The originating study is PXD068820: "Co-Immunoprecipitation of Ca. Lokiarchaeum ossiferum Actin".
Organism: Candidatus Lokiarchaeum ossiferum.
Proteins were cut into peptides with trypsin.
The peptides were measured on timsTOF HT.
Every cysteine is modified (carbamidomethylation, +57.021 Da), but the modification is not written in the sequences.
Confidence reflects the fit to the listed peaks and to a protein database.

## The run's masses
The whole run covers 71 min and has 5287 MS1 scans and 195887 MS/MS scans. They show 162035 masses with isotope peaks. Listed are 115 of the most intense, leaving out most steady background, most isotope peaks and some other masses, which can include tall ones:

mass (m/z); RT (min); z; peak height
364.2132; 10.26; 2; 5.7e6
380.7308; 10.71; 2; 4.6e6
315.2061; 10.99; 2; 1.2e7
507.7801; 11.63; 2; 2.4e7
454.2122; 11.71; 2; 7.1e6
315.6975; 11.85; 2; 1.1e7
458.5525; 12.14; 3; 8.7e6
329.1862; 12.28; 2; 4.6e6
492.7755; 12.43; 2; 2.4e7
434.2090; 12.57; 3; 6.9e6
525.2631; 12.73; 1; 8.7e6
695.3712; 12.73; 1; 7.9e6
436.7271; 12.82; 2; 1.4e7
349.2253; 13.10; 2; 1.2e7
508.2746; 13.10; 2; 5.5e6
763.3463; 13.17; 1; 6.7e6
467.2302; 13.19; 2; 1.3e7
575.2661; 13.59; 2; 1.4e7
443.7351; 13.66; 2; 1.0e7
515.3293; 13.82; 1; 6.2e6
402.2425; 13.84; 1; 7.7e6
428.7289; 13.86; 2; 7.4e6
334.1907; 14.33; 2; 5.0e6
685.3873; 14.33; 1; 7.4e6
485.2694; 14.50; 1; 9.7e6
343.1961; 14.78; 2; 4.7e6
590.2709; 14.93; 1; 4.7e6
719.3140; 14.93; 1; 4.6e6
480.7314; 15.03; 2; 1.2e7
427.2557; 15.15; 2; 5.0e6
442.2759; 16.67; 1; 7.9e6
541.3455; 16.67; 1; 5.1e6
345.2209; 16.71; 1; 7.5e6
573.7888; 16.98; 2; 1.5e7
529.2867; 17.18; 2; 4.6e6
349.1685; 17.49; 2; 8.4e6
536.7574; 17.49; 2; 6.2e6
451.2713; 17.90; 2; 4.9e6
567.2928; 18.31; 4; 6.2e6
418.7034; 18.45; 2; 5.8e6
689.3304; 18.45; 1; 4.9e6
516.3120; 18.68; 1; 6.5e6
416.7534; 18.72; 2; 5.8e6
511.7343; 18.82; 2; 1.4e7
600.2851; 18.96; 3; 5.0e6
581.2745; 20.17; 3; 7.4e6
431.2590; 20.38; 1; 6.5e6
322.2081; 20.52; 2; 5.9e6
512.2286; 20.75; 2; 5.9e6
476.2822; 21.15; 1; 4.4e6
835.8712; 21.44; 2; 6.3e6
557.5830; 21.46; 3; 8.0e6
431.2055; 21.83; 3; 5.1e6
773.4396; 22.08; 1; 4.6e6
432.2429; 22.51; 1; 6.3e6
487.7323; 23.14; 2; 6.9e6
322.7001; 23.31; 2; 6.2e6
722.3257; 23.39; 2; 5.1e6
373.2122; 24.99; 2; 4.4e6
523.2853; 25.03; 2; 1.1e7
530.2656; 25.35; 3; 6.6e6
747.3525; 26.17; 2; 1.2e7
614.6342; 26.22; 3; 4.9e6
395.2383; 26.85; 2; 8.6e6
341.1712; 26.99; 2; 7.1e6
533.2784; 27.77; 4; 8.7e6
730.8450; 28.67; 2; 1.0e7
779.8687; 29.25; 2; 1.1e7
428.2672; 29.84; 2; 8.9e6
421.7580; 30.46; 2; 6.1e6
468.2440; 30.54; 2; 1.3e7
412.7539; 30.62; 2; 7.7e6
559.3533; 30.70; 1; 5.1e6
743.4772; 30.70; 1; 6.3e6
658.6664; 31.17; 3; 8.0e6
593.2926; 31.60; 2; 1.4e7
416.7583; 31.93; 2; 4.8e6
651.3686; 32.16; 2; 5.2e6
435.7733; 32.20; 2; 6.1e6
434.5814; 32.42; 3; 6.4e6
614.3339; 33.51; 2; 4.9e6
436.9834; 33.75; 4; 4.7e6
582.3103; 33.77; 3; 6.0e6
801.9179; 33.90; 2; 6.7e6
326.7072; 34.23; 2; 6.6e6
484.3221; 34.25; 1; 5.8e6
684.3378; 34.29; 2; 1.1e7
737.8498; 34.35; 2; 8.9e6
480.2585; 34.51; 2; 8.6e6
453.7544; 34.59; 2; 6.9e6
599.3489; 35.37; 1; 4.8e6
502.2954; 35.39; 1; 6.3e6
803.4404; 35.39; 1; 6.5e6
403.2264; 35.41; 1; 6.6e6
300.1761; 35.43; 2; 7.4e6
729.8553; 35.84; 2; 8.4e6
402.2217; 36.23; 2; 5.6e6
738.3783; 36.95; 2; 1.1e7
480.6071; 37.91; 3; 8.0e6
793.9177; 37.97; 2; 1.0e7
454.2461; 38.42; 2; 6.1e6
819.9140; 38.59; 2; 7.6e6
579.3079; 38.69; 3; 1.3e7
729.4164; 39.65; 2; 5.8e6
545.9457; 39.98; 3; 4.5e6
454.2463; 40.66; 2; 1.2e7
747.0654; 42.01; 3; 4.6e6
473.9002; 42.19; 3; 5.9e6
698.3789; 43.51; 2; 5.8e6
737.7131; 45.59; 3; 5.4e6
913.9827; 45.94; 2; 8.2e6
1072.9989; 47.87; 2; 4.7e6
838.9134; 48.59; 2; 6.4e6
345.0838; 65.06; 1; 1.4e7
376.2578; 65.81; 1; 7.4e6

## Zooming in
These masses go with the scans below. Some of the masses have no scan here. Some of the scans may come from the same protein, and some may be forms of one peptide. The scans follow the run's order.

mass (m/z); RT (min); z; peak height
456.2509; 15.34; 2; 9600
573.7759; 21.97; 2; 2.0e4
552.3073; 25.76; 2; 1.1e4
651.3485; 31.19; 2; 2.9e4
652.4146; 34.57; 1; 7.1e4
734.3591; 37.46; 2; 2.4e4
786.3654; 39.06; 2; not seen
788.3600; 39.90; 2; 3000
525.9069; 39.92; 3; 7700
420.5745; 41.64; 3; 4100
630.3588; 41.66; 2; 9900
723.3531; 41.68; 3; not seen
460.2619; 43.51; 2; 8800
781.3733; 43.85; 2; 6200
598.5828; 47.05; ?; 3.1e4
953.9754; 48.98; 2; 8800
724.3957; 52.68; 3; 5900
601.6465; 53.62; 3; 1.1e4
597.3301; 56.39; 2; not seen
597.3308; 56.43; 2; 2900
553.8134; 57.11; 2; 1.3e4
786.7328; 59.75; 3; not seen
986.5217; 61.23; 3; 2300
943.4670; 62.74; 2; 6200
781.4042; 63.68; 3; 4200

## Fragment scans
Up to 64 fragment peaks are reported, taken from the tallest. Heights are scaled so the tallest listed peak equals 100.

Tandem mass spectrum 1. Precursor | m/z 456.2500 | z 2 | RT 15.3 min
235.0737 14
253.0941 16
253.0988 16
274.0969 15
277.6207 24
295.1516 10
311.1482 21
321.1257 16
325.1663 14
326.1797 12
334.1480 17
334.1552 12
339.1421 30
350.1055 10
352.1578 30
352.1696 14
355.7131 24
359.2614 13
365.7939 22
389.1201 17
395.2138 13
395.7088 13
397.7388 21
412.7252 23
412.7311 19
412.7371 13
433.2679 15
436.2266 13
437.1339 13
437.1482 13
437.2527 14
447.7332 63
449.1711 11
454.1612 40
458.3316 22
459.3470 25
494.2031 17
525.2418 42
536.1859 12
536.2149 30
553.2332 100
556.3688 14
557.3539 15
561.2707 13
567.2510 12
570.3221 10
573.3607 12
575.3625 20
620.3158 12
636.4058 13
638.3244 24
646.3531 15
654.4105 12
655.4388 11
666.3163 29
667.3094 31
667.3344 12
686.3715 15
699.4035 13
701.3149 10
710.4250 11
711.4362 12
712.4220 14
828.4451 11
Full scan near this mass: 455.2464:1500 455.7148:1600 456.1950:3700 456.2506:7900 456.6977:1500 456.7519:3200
Call: SNHDVIVK
Estimated confidence: almost certain
What each peak is:
359.2614,y3
458.3316,y4
573.3607,y5
710.4250,y6
355.7131,y6++
412.7371,y7++
339.1421,b3
454.1612,b4
553.2332,b5
666.3163,b6
321.1257,b3-H2O
437.1482,b4-NH3
536.2149,b5-NH3
311.1482,a3
525.2418,a5
638.3244,a6
447.7332,precursor-NH3++
352.1578,internal HDV

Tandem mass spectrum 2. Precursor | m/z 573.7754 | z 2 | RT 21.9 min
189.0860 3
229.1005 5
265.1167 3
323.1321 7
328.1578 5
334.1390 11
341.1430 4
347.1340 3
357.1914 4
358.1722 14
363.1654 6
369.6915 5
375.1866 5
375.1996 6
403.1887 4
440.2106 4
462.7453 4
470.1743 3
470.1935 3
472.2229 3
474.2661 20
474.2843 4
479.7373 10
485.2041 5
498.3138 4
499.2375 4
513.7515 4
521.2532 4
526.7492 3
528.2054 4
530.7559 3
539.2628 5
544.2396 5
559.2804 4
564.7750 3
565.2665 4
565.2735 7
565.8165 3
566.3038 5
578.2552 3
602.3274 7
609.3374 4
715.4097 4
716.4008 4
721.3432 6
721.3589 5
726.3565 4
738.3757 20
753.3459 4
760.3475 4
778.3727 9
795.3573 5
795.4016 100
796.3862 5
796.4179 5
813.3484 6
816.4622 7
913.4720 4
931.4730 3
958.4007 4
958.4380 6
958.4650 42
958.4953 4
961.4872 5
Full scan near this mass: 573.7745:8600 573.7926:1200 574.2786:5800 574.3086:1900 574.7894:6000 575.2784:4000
Call: STYGYTVNNK
Estimated confidence: almost certain
What each peak is:
375.1996,y3
474.2661,y4
738.3757,y6
369.6915,y6++
795.4016,y7
958.4650,y8
479.7373,y8++
189.0860,b2
358.1722,y3-NH3
721.3589,y6-NH3
778.3727,y7-NH3
521.2532,y9-H2O++
334.1390,b3-H2O
564.7750,precursor-H2O++
565.2665,precursor-NH3++
265.1167,internal TY
485.2041,internal TYGY

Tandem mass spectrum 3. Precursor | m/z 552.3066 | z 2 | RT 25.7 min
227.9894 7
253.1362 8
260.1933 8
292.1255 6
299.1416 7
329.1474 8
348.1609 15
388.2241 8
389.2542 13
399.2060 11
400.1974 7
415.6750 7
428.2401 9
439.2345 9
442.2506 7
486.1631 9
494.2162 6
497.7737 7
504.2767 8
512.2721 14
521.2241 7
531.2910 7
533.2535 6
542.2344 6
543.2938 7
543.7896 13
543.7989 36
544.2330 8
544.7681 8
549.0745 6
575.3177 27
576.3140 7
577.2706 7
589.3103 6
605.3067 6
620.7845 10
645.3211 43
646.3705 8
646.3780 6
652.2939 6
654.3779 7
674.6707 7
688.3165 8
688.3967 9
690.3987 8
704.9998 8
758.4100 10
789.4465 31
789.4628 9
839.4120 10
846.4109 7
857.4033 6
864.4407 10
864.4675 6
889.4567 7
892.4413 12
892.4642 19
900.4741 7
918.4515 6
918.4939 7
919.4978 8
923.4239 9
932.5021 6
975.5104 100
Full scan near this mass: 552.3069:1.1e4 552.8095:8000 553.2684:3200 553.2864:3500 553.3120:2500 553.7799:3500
Call: KGETLADTIR
Estimated confidence: almost certain
What each peak is:
389.2542,y3
504.2767,y4
575.3177,y5
688.3967,y6
789.4465,y7
918.4939,y8
975.5104,y9
900.4741,y8-H2O
512.2721,b5-NH3
400.1974,b8-NH3++
543.2938,precursor-H2O++
543.7896,precursor-NH3++
919.4978,y8 13C

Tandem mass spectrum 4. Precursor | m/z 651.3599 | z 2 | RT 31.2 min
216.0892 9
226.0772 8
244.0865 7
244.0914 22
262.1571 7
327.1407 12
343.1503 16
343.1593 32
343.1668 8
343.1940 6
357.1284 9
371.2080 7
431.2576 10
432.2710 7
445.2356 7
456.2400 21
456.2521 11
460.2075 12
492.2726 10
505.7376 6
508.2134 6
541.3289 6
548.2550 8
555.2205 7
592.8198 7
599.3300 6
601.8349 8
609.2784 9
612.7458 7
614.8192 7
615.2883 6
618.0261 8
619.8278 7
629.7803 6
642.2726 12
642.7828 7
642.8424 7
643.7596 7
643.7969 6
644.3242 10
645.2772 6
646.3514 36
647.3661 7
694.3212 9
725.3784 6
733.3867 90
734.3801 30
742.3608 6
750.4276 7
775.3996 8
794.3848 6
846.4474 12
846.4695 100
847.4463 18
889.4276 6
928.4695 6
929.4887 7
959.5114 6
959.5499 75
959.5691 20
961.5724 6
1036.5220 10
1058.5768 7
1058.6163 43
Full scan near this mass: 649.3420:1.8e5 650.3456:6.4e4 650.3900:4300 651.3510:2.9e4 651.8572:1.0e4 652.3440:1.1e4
Call: NEVIISSQGINK
Estimated confidence: almost certain
What each peak is:
431.2576,y4
646.3514,y6
733.3867,y7
846.4695,y8
959.5499,y9
1058.6163,y10
244.0914,b2
343.1593,b3
456.2400,b4
928.4695,b9
725.3784,b7-H2O
642.8424,precursor-NH3++

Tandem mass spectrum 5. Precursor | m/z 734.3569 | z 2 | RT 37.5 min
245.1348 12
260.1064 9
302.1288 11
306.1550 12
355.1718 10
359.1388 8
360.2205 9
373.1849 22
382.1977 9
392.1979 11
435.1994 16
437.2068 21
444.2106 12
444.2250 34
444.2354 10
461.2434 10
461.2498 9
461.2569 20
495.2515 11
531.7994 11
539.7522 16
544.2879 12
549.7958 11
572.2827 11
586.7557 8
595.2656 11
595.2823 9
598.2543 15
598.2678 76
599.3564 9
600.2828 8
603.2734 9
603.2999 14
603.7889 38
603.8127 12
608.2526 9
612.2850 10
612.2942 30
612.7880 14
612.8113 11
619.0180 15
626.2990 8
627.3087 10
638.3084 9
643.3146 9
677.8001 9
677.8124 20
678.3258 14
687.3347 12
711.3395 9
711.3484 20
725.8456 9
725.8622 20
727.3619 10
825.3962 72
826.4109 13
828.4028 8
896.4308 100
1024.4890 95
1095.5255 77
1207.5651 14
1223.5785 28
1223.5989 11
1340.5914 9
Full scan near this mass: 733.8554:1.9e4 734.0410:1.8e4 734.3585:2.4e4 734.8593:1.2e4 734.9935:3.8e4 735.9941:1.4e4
Call: IMQAQANIYEMR
Estimated confidence: almost certain
What each peak is:
306.1550,y2
435.1994,y3
598.2678,y4
711.3484,y5
825.3962,y6
896.4308,y7
1024.4890,y8
1095.5255,y9
1223.5785,y10
612.2942,y10++
677.8124,y11++
245.1348,b2
373.1849,b3
444.2250,b4
572.2827,b5
643.3146,b6
539.7522,y9-NH3++
603.2999,y10-H2O++
603.7889,y10-NH3++
626.2990,b6-NH3
544.2879,a5
725.8456,precursor-NH3++
260.1064,internal MQ

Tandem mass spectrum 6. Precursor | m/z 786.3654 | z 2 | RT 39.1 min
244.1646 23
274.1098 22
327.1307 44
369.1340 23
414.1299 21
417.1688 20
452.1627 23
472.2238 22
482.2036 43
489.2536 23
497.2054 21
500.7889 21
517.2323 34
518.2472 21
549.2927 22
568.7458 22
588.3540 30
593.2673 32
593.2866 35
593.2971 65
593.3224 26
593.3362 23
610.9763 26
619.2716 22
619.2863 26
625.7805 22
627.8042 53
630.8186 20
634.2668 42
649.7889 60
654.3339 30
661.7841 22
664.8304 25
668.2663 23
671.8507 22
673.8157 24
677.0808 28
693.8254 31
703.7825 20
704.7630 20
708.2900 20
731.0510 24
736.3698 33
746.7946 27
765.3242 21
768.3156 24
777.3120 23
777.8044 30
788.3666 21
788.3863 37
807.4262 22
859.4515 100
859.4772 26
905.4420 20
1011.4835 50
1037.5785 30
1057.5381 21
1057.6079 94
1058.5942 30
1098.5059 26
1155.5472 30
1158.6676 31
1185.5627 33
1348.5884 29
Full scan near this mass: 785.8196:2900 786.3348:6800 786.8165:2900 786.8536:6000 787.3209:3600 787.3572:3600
Call: DAMVGSGM(ox)DVMTITK
Estimated confidence: highly likely
What each peak is:
593.3362,y5
807.4262,y7
1011.4835,y9
1098.5059,y10
1155.5472,y11
627.8042,y12++
619.2863,y12-NH3++

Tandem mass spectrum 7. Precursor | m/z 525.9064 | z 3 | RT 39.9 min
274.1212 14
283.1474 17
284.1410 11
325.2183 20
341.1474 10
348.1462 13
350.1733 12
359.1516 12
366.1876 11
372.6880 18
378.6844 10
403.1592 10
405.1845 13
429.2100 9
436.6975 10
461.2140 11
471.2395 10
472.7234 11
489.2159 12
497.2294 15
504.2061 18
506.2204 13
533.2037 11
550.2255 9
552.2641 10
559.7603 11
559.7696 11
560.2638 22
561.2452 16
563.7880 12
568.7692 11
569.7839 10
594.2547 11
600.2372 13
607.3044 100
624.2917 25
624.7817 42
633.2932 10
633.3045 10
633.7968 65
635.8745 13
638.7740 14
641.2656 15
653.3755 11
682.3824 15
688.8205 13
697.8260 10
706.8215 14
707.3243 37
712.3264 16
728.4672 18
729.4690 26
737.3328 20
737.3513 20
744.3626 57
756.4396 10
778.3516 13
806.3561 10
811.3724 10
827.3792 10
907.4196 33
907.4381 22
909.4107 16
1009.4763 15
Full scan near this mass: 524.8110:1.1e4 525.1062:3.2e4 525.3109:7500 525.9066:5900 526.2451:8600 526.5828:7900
Call: YFEQTYHGLMMR
Estimated confidence: almost certain
What each peak is:
607.3044,y5
744.3626,y6
372.6880,y6++
907.4196,y7
568.7692,y9++
633.2932,y10++
706.8215,y11++
559.7696,y9-H2O++
560.2638,y9-NH3++
624.2917,y10-H2O++
624.7817,y10-NH3++
697.8260,y11-H2O++
550.2255,b4-H2O
561.2452,b9-H2O++
283.1474,a2
506.2204,internal FEQT

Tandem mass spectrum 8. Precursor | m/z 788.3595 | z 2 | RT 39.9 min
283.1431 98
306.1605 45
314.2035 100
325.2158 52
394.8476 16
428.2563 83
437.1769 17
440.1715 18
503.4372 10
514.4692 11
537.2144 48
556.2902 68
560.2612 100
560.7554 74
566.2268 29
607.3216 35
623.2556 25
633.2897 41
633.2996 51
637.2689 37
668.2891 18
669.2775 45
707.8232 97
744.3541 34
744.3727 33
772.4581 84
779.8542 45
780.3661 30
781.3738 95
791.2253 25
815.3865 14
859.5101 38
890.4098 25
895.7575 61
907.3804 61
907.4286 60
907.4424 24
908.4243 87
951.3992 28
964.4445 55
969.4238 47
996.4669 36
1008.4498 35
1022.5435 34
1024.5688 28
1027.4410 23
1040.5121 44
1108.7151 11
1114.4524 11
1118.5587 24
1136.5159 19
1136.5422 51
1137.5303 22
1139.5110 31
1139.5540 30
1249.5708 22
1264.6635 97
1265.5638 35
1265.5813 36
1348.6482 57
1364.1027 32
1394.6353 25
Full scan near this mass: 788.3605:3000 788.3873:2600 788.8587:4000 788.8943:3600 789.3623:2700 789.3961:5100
The same neutral mass as scan 7, in a different charge state and at about the same time. The peaks in common include scan 7's y6, y7 and y10++.
Call: YFEQTYHGLMMR
Estimated confidence: almost certain
What each peak is:
306.1605,y2
744.3727,y6
907.4286,y7
1136.5422,y9
1265.5813,y10
633.2897,y10++
669.2775,b5
969.4238,b7
1139.5110,b9
890.4098,y7-NH3
560.2612,y9-NH3++
1394.6353,y11-H2O
951.3992,b7-H2O
283.1431,a2
779.8542,precursor-NH3++

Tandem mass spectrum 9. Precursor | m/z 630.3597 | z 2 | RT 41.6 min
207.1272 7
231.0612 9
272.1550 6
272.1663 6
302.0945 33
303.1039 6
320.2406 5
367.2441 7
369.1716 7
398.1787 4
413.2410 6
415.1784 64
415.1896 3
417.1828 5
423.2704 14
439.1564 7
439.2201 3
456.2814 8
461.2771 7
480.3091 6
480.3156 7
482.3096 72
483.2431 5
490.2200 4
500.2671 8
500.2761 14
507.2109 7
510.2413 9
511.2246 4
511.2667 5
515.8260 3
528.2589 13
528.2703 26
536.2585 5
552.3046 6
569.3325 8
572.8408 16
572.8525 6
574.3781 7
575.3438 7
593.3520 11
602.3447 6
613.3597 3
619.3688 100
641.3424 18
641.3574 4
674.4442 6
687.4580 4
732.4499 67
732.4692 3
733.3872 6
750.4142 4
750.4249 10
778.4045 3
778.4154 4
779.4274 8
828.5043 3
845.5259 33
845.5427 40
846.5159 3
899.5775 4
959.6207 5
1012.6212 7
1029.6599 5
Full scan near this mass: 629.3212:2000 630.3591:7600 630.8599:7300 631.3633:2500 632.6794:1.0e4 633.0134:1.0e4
Call: DDAIILHPLPR
Estimated confidence: almost certain
What each peak is:
272.1663,y2
482.3096,y4
619.3688,y5
732.4499,y6
845.5427,y7
423.2704,y7++
1029.6599,y9
572.8408,y10++
231.0612,b2
302.0945,b3
415.1784,b4
528.2703,b5
641.3574,b6
778.4045,b7
367.2441,y3-H2O
602.3447,y5-NH3
828.5043,y7-NH3
1012.6212,y9-NH3
500.2671,a5
750.4142,a7
413.2410,internal DAII

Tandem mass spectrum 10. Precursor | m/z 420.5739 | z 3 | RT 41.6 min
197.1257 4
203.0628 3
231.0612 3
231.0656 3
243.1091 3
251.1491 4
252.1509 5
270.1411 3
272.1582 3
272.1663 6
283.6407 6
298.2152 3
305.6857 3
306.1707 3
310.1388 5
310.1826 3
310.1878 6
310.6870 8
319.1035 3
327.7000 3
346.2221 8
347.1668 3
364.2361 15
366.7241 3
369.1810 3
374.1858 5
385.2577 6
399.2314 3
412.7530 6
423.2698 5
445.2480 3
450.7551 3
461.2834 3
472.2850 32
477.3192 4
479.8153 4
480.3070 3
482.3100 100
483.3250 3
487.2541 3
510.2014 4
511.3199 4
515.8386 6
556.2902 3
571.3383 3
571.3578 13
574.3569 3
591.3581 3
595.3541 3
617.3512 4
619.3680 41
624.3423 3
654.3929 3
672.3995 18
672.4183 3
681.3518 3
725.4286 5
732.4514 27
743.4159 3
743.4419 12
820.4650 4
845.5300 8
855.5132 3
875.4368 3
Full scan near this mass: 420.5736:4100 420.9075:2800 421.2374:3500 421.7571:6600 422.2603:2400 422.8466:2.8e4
Same neutral mass as scan 9, at another charge and at about the same time. The peaks in common include that scan's b2, y2, y4, y5, y6, y7 and y7++.
Call: DDAIILHPLPR
Estimated confidence: almost certain
What each peak is:
272.1663,y2
385.2577,y3
482.3100,y4
619.3680,y5
310.1878,y5++
732.4514,y6
366.7241,y6++
845.5300,y7
423.2698,y7++
479.8153,y8++
231.0612,b2
203.0628,a2
251.1491,internal LH
298.2152,internal AII
364.2361,internal ILH
461.2834,internal ILHP
477.3192,internal IILH

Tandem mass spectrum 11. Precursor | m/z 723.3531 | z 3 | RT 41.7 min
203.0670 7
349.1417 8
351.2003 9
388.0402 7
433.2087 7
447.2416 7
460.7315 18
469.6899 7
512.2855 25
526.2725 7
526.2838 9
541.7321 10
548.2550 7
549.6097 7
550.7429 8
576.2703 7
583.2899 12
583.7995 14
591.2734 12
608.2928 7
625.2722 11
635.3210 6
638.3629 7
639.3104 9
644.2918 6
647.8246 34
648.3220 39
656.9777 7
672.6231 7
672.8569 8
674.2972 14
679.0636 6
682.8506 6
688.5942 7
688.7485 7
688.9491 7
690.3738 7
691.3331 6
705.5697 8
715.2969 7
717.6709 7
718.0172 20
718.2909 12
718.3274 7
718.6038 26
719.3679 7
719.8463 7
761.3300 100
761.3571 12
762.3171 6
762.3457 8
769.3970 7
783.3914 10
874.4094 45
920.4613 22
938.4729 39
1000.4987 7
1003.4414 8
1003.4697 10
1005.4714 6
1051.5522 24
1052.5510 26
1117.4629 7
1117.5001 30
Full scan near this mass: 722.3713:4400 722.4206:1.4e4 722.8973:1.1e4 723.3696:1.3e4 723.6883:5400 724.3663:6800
Call: IALHQGSSGSINEISCYGFK
Estimated confidence: highly likely
What each peak is:
351.2003,y3
674.2972,y5
761.3300,y6
874.4094,y7
1003.4414,y8
1117.5001,y9
938.4729,b10
1051.5522,b11
526.2838,b11++
647.8246,b13++
550.7429,y9-NH3++
920.4613,b10-H2O
460.7315,b10-H2O++
639.3104,b13-NH3++
717.6709,precursor-NH3+++
648.3220,b13++ 13C
1052.5510,b11 13C

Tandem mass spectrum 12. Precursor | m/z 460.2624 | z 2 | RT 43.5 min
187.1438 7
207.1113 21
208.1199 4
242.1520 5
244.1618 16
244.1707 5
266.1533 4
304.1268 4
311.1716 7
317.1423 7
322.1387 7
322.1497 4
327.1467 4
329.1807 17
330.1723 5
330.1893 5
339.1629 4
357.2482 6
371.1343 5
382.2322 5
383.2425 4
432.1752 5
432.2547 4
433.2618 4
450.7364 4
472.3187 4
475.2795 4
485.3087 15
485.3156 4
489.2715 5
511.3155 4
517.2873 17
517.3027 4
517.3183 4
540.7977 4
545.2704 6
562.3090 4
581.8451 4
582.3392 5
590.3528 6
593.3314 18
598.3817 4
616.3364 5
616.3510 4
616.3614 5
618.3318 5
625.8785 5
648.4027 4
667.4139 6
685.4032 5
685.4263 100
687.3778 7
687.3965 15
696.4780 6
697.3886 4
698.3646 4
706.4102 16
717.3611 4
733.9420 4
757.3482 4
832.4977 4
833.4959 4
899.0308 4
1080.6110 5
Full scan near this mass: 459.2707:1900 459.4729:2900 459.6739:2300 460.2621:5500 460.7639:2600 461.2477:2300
Call: SFSIQIPK
Estimated confidence: almost certain
What each peak is:
244.1618,y2
357.2482,y3
485.3087,y4
598.3817,y5
685.4263,y6
832.4977,y7
322.1387,b3
667.4139,y6-H2O
304.1268,b3-H2O
545.2704,b5-H2O
207.1113,a2
311.1716,internal SIQ-H2O
329.1807,internal SIQ
833.4959,y7 13C

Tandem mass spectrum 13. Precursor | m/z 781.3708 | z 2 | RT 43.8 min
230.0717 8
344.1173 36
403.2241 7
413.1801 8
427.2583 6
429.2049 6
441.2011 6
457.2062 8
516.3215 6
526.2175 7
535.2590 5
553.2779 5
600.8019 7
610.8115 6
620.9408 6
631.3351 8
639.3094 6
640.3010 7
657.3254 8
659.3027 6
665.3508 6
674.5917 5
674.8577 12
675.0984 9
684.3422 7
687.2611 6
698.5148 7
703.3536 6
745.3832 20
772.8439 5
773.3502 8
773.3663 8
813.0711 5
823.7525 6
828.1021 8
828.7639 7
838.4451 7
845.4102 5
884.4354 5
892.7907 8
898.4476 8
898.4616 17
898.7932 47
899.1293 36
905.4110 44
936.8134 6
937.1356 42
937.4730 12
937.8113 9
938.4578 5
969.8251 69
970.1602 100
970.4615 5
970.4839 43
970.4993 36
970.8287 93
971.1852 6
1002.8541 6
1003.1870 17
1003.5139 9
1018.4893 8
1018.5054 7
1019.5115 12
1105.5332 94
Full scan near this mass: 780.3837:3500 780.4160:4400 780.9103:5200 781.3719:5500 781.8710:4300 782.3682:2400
Call: DNNISLCNDLIDR
Estimated confidence: almost certain
What each peak is:
403.2241,y3
516.3215,y4
631.3351,y5
745.3832,y6
905.4110,y7
1018.5054,y8
1105.5332,y9
553.2779,y9++
344.1173,b3
457.2062,b4
657.3254,b6
600.8019,y10-H2O++
526.2175,b5-H2O
639.3094,b6-H2O
640.3010,b6-NH3
772.8439,precursor-NH3++
773.3502,precursor-NH3++ 13C

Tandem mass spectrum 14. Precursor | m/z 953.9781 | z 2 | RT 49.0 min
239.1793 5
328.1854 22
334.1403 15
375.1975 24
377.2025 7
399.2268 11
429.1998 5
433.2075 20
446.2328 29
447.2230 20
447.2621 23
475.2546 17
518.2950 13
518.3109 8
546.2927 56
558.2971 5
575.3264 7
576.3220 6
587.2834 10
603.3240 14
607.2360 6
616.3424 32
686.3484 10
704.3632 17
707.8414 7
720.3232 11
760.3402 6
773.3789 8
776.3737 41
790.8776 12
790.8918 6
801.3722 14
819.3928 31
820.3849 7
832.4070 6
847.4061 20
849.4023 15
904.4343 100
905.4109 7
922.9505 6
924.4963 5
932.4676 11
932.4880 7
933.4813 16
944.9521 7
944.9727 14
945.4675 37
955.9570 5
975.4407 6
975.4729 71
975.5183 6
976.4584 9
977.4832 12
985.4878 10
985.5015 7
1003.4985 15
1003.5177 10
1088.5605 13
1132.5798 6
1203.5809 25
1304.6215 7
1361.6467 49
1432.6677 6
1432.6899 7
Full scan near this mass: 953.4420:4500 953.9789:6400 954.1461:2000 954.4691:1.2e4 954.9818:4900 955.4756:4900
Call: VLDFAGTDLAGACGLANNK
Estimated confidence: almost certain
What each peak is:
375.1975,y3
446.2328,y4
616.3424,y6
776.3737,y7
847.4061,y8
904.4343,y9
975.4729,y10
1088.5605,y11
1203.5809,y12
1304.6215,y13
1361.6467,y14
1432.6899,y15
328.1854,b3
475.2546,b4
546.2927,b5
603.3240,b6
704.3632,b7
819.3928,b8
932.4676,b9
1003.5177,b10
707.8414,y15-H2O++
686.3484,b7-H2O
801.3722,b8-H2O
985.5015,b10-H2O
447.2621,a4
518.2950,a5
975.5183,a10
944.9727,precursor-H2O++
945.4675,precursor-NH3++
334.1403,internal DFA
447.2230,internal LDFA

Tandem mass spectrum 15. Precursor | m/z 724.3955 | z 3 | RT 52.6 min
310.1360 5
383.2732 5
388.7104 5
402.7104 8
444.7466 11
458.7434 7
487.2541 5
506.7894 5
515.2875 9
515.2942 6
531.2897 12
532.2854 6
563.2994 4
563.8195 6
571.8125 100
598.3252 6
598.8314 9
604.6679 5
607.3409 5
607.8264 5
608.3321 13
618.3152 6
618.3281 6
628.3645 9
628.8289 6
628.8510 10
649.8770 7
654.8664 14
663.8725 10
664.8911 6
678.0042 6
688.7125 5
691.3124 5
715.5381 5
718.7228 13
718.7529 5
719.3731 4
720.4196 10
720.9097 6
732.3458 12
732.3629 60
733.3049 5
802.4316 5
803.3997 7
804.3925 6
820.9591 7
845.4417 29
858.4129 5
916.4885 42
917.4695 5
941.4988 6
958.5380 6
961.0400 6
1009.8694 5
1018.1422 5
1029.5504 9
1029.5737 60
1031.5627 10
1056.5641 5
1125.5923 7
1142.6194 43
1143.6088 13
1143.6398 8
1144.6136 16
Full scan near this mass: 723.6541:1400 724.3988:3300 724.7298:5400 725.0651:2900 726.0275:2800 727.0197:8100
Call: YSGERPIIIPSLINSEINR
Estimated confidence: almost certain
What each peak is:
531.2897,y4
618.3152,y5
732.3629,y6
845.4417,y7
958.5380,y8
1142.6194,y10
571.8125,y10++
628.3645,y11++
961.0400,y17++
803.3997,b7
916.4885,b8
458.7434,b8++
1029.5737,b9
515.2875,b9++
563.8195,b10++
607.3409,b11++
663.8725,b12++
720.4196,b13++
820.9591,b15++
941.4988,y8-NH3
1125.5923,y10-NH3
563.2994,y10-NH3++
598.3252,b11-H2O++
654.8664,b12-H2O++
718.7228,precursor-NH3+++
598.8314,b11-H2O++ 13C

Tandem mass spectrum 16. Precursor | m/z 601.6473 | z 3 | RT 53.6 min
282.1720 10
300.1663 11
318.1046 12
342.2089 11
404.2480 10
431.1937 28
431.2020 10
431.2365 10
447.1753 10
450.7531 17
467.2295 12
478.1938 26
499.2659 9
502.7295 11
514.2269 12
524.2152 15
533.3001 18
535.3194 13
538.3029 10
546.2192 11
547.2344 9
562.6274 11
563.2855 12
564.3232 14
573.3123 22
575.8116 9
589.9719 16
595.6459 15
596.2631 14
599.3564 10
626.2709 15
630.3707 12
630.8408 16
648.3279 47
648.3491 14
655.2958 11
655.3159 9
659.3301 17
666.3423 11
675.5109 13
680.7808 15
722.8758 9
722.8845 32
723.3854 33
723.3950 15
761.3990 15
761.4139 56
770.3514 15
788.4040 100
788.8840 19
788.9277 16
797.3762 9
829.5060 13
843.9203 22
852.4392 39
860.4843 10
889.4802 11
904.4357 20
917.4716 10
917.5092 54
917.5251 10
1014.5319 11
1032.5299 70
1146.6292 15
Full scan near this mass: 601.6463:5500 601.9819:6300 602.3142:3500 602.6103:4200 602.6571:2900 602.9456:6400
Call: VQMGEILDGVIDETRK
Estimated confidence: almost certain
What each peak is:
533.3001,y4
648.3279,y5
761.4139,y6
860.4843,y7
917.5092,y8
1032.5299,y9
573.3123,y10++
722.8845,y13++
788.4040,y14++
852.4392,y15++
1014.5319,y9-H2O
843.9203,y15-NH3++
595.6459,precursor-H2O+++
431.1937,internal MGEI
723.3854,y13++ 13C

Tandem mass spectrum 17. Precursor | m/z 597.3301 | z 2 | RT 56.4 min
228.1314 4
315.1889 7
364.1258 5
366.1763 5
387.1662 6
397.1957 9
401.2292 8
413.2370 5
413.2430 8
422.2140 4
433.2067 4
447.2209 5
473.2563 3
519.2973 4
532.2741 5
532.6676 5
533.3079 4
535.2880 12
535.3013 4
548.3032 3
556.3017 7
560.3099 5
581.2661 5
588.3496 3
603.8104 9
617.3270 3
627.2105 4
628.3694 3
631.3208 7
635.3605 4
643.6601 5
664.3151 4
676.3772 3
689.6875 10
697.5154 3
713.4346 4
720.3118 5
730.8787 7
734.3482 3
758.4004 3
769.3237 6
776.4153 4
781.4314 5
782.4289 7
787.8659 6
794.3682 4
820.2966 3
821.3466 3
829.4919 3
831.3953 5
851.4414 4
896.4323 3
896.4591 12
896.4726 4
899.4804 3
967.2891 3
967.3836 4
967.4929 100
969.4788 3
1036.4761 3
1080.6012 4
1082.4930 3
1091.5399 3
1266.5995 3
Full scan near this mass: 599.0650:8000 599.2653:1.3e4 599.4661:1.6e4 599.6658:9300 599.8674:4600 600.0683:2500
Call: LLADFVLGMKS
Estimated confidence: almost certain
What each peak is:
422.2140,y4
535.2880,y5
781.4314,y7
896.4591,y8
967.4929,y9
413.2370,b4
560.3099,b5
829.4919,b8
617.3270,y6-NH3
532.2741,y10-NH3++
433.2067,internal ADFV

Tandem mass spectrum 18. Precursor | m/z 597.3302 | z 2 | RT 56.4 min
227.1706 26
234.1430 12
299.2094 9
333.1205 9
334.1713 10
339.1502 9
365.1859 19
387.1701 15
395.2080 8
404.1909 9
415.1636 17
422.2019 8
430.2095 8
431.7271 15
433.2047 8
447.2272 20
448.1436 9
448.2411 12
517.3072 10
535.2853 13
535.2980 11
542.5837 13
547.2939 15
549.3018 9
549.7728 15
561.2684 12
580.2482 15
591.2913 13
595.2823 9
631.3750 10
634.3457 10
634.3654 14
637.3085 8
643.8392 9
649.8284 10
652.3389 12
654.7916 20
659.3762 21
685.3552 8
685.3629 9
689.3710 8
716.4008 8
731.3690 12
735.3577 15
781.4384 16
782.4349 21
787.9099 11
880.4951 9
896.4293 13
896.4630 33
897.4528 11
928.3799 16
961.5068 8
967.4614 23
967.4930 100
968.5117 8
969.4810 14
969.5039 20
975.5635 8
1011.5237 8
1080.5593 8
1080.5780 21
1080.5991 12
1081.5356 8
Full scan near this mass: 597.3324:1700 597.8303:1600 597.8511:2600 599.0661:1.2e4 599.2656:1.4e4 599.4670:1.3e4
Same precursor as scan 17 and at about the same time. Recurring here: that scan's y5, y7, y8 and y9.
Call: LLADFVLGMKS
Estimated confidence: almost certain
What each peak is:
234.1430,y2
365.1859,y3
422.2019,y4
535.2853,y5
634.3654,y6
781.4384,y7
896.4630,y8
967.4930,y9
1080.5780,y10
659.3762,b6
404.1909,y4-H2O
447.2272,internal LADF

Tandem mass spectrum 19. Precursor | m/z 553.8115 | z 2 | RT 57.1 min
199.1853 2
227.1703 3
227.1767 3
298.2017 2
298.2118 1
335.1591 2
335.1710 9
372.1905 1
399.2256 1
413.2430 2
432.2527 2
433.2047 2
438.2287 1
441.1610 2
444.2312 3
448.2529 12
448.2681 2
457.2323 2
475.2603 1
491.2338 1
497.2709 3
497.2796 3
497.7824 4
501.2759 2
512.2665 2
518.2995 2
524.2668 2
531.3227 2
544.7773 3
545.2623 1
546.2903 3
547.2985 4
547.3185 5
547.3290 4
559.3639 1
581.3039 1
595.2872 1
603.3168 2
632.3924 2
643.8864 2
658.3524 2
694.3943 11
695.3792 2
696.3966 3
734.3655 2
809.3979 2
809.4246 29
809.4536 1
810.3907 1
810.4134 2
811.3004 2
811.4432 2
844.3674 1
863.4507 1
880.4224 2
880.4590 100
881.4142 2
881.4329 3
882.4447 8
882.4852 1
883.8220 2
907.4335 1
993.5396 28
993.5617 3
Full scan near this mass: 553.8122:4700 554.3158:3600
Against scan 17, this peptide measures about 87.04 Da lighter. Shared peaks include that scan's b4. Moved by the same mass: scan 17's y4 to 335.1710 (y3 here), y5 to 448.2529 (y4 here), y7 to 694.3943 (y6 here), y8 to 809.4246 (y7 here), y9 to 880.4590 (y8 here).
Call: LLADFVLGMK
Estimated confidence: almost certain
What each peak is:
335.1710,y3
448.2529,y4
547.3290,y5
694.3943,y6
809.4246,y7
880.4590,y8
993.5396,y9
497.2796,y9++
227.1767,b2
298.2118,b3
413.2430,b4
433.2047,internal ADFV

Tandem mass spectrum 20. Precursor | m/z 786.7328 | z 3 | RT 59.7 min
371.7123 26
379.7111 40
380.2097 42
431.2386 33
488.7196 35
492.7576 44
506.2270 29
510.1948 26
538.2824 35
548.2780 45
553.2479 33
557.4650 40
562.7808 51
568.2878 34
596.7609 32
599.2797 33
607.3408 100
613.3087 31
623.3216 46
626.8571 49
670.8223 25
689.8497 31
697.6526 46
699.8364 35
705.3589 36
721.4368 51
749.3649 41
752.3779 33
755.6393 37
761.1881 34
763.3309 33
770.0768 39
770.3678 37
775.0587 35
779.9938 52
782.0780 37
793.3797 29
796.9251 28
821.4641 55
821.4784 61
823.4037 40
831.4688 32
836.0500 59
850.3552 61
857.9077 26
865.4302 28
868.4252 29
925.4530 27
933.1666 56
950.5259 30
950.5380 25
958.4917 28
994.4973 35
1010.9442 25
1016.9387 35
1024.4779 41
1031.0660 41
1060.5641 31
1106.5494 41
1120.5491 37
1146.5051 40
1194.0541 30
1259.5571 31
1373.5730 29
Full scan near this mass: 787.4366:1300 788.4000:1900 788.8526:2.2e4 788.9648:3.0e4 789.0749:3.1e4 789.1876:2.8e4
Call: GVIVHPM(ox)ITEEDAETIAEFLK
Estimated confidence: about even
What each peak is:
607.3408,y5
821.4784,y7
950.5259,y8
1106.5494,b20++
538.2824,b10-H2O++

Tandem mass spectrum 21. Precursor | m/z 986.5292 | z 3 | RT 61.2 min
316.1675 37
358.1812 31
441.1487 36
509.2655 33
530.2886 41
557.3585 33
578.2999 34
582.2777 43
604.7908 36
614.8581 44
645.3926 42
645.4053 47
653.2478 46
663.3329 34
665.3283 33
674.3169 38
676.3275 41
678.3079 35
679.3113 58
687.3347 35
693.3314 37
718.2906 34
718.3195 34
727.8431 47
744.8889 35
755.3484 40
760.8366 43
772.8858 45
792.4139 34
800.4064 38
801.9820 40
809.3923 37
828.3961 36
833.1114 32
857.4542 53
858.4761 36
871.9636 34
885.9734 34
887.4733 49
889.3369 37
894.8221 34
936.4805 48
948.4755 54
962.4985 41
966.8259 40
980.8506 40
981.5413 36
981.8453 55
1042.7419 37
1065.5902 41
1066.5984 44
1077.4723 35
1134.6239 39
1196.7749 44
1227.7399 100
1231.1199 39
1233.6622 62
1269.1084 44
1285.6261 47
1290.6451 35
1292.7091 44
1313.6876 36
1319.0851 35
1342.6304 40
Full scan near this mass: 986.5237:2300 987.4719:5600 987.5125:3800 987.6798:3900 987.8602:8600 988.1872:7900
Call: NYTIQAHPAETEYVIDQIILEQIKK
Estimated confidence: highly likely
What each peak is:
645.3926,y5
1227.7399,y10
801.9820,y13++
981.5413,y16++
1065.5902,y18++
1233.6622,y21++
828.3961,b7
678.3079,b12++
809.3923,b14++
1285.6261,b22++
674.3169,b6-NH3
604.7908,b11-H2O++
800.4064,a7
980.8506,precursor-NH3+++

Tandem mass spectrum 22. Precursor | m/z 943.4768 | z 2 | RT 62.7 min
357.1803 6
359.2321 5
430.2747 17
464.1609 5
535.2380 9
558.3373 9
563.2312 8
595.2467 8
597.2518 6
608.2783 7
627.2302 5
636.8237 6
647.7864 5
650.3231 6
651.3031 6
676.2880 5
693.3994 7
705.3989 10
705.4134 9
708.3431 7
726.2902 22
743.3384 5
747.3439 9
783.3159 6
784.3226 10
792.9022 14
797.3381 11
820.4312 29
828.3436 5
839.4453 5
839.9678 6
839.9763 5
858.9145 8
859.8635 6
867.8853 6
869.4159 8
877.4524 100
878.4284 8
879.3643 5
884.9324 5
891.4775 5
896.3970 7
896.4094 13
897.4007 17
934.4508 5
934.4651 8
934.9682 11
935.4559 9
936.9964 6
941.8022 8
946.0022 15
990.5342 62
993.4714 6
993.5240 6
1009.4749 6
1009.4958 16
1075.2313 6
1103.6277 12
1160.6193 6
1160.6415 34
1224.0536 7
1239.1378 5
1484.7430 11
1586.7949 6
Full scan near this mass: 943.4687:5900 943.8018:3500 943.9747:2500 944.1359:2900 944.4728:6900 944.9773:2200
Call: VAMTCYGLIGDFQALAR
Estimated confidence: almost certain
What each peak is:
430.2747,y4
558.3373,y5
705.3989,y6
820.4312,y7
877.4524,y8
990.5342,y9
1103.6277,y10
1160.6415,y11
792.9022,y14++
563.2312,b5
726.2902,b6
783.3159,b7
896.3970,b8
1009.4749,b9
884.9324,y16-H2O++
535.2380,a5
934.4651,precursor-H2O++
934.9682,precursor-NH3++
464.1609,internal AMTC

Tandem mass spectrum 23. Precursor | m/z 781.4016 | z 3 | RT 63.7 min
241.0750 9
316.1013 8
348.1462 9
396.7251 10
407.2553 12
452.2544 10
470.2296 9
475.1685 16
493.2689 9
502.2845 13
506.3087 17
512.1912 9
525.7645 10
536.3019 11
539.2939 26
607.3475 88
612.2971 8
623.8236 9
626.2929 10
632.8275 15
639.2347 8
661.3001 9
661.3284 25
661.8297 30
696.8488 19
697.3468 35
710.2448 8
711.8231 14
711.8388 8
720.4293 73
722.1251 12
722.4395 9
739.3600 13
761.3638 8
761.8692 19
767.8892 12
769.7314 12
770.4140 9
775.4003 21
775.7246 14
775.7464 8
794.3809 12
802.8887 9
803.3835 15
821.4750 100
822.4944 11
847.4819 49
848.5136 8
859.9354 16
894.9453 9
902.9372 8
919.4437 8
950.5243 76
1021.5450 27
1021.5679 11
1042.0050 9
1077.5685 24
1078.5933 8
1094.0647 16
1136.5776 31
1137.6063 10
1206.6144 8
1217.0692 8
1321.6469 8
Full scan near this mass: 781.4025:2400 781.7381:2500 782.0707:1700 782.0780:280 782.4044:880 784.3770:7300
Call: GVIVHPMITEEDAETIAEFLK
Estimated confidence: almost certain
What each peak is:
536.3019,y4
607.3475,y5
720.4293,y6
821.4750,y7
950.5243,y8
1021.5679,y9
1136.5776,y10
506.3087,b5
847.4819,b8
1077.5685,b10
539.2939,b10++
1206.6144,b11
1321.6469,b12
661.3284,b12++
696.8488,b13++
761.3638,b14++
1042.0050,b19++
502.2845,y9-H2O++
739.3600,y13-H2O++
802.8887,b15-H2O++
894.9453,b17-H2O++
775.4003,precursor-H2O+++
775.7246,precursor-NH3+++
475.1685,internal TEED
661.8297,b12++ 13C
803.3835,b15-H2O++ 13C

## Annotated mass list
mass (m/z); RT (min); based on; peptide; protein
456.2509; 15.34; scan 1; SNHDVIVK; Helicase ATP-binding domain-containing protein (A0ABY6HQD2)
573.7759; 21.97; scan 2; STYGYTVNNK; proteasome endopeptidase complex (A0ABY6HRM8)
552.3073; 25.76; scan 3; KGETLADTIR; pyrB
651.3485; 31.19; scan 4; NEVIISSQGINK; Helicase ATP-binding domain-containing protein (A0ABY6HQD2)
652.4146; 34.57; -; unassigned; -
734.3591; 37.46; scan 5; IMQAQANIYEMR; proteasome endopeptidase complex (A0ABY6HRM8)
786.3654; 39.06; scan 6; DAMVGSGM(ox)DVMTITK; proteasome endopeptidase complex (A0ABY6HRM8)
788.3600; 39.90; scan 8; YFEQTYHGLMMR; pyrB
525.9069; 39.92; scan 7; YFEQTYHGLMMR; pyrB
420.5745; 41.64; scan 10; DDAIILHPLPR; pyrB
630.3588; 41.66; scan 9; DDAIILHPLPR; pyrB
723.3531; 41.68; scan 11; IALHQGSSGSINEISCYGFK; Myo-inositol-1-phosphate synthase GAPDH-like domain-containing protein (A0ABY6HLP1)
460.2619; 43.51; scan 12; SFSIQIPK; Helicase ATP-binding domain-containing protein (A0ABY6HQD2)
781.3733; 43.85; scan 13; DNNISLCNDLIDR; Helicase ATP-binding domain-containing protein (A0ABY6HQD2)
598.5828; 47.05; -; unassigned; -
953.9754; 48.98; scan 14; VLDFAGTDLAGACGLANNK; eif6
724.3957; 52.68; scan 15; YSGERPIIIPSLINSEINR; Helicase ATP-binding domain-containing protein (A0ABY6HQD2)
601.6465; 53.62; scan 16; VQMGEILDGVIDETRK; Myo-inositol-1-phosphate synthase GAPDH-like domain-containing protein (A0ABY6HLP1)
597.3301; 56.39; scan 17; LLADFVLGMKS; Myo-inositol-1-phosphate synthase GAPDH-like domain-containing protein (A0ABY6HLP1)
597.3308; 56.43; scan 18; LLADFVLGMKS; Myo-inositol-1-phosphate synthase GAPDH-like domain-containing protein (A0ABY6HLP1)
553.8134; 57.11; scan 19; LLADFVLGMK; Myo-inositol-1-phosphate synthase GAPDH-like domain-containing protein (A0ABY6HLP1)
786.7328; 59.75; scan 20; GVIVHPM(ox)ITEEDAETIAEFLK (uncertain); eif6, if the peptide is right
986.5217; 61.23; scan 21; NYTIQAHPAETEYVIDQIILEQIKK; Helicase ATP-binding domain-containing protein (A0ABY6HQD2)
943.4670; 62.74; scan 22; VAMTCYGLIGDFQALAR; proteasome endopeptidase complex (A0ABY6HRM8)
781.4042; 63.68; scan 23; GVIVHPMITEEDAETIAEFLK; eif6

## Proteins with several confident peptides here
- Scans 1, 4, 12, 13, 15 and 21: 6 peptides of Helicase ATP-binding domain-containing protein (NEF87_001046, A0ABY6HQD2). These scans cover residues 52-59, 174-181, 325-343, 581-593, 738-749 and 781-805 of its 849 residues.
- Scans 2, 5, 6 and 22: 4 peptides of proteasome endopeptidase complex (NEF87_002449, A0ABY6HRM8). These scans cover residues 28-37, 51-79 and 178-192 of its 207 residues.
- Scans 3, 7, 8, 9 and 10: 3 peptides of Aspartate carbamoyltransferase (pyrB, A0ABY6HQW9). These scans cover residues 97-106, 271-281 and 297-308 of its 321 residues.
- Scans 11, 16, 17, 18 and 19: 4 peptides of Myo-inositol-1-phosphate synthase GAPDH-like domain-containing protein (NEF87_000715, A0ABY6HLP1). These scans cover residues 131-146, 351-370 and 385-395 of its 395 residues.
- Scans 14 and 23: 2 peptides of Translation initiation factor 6 (eif6, A0ABY6HMY7). These scans cover residues 138-177 of its 224 residues. Scan 20 may belong here too.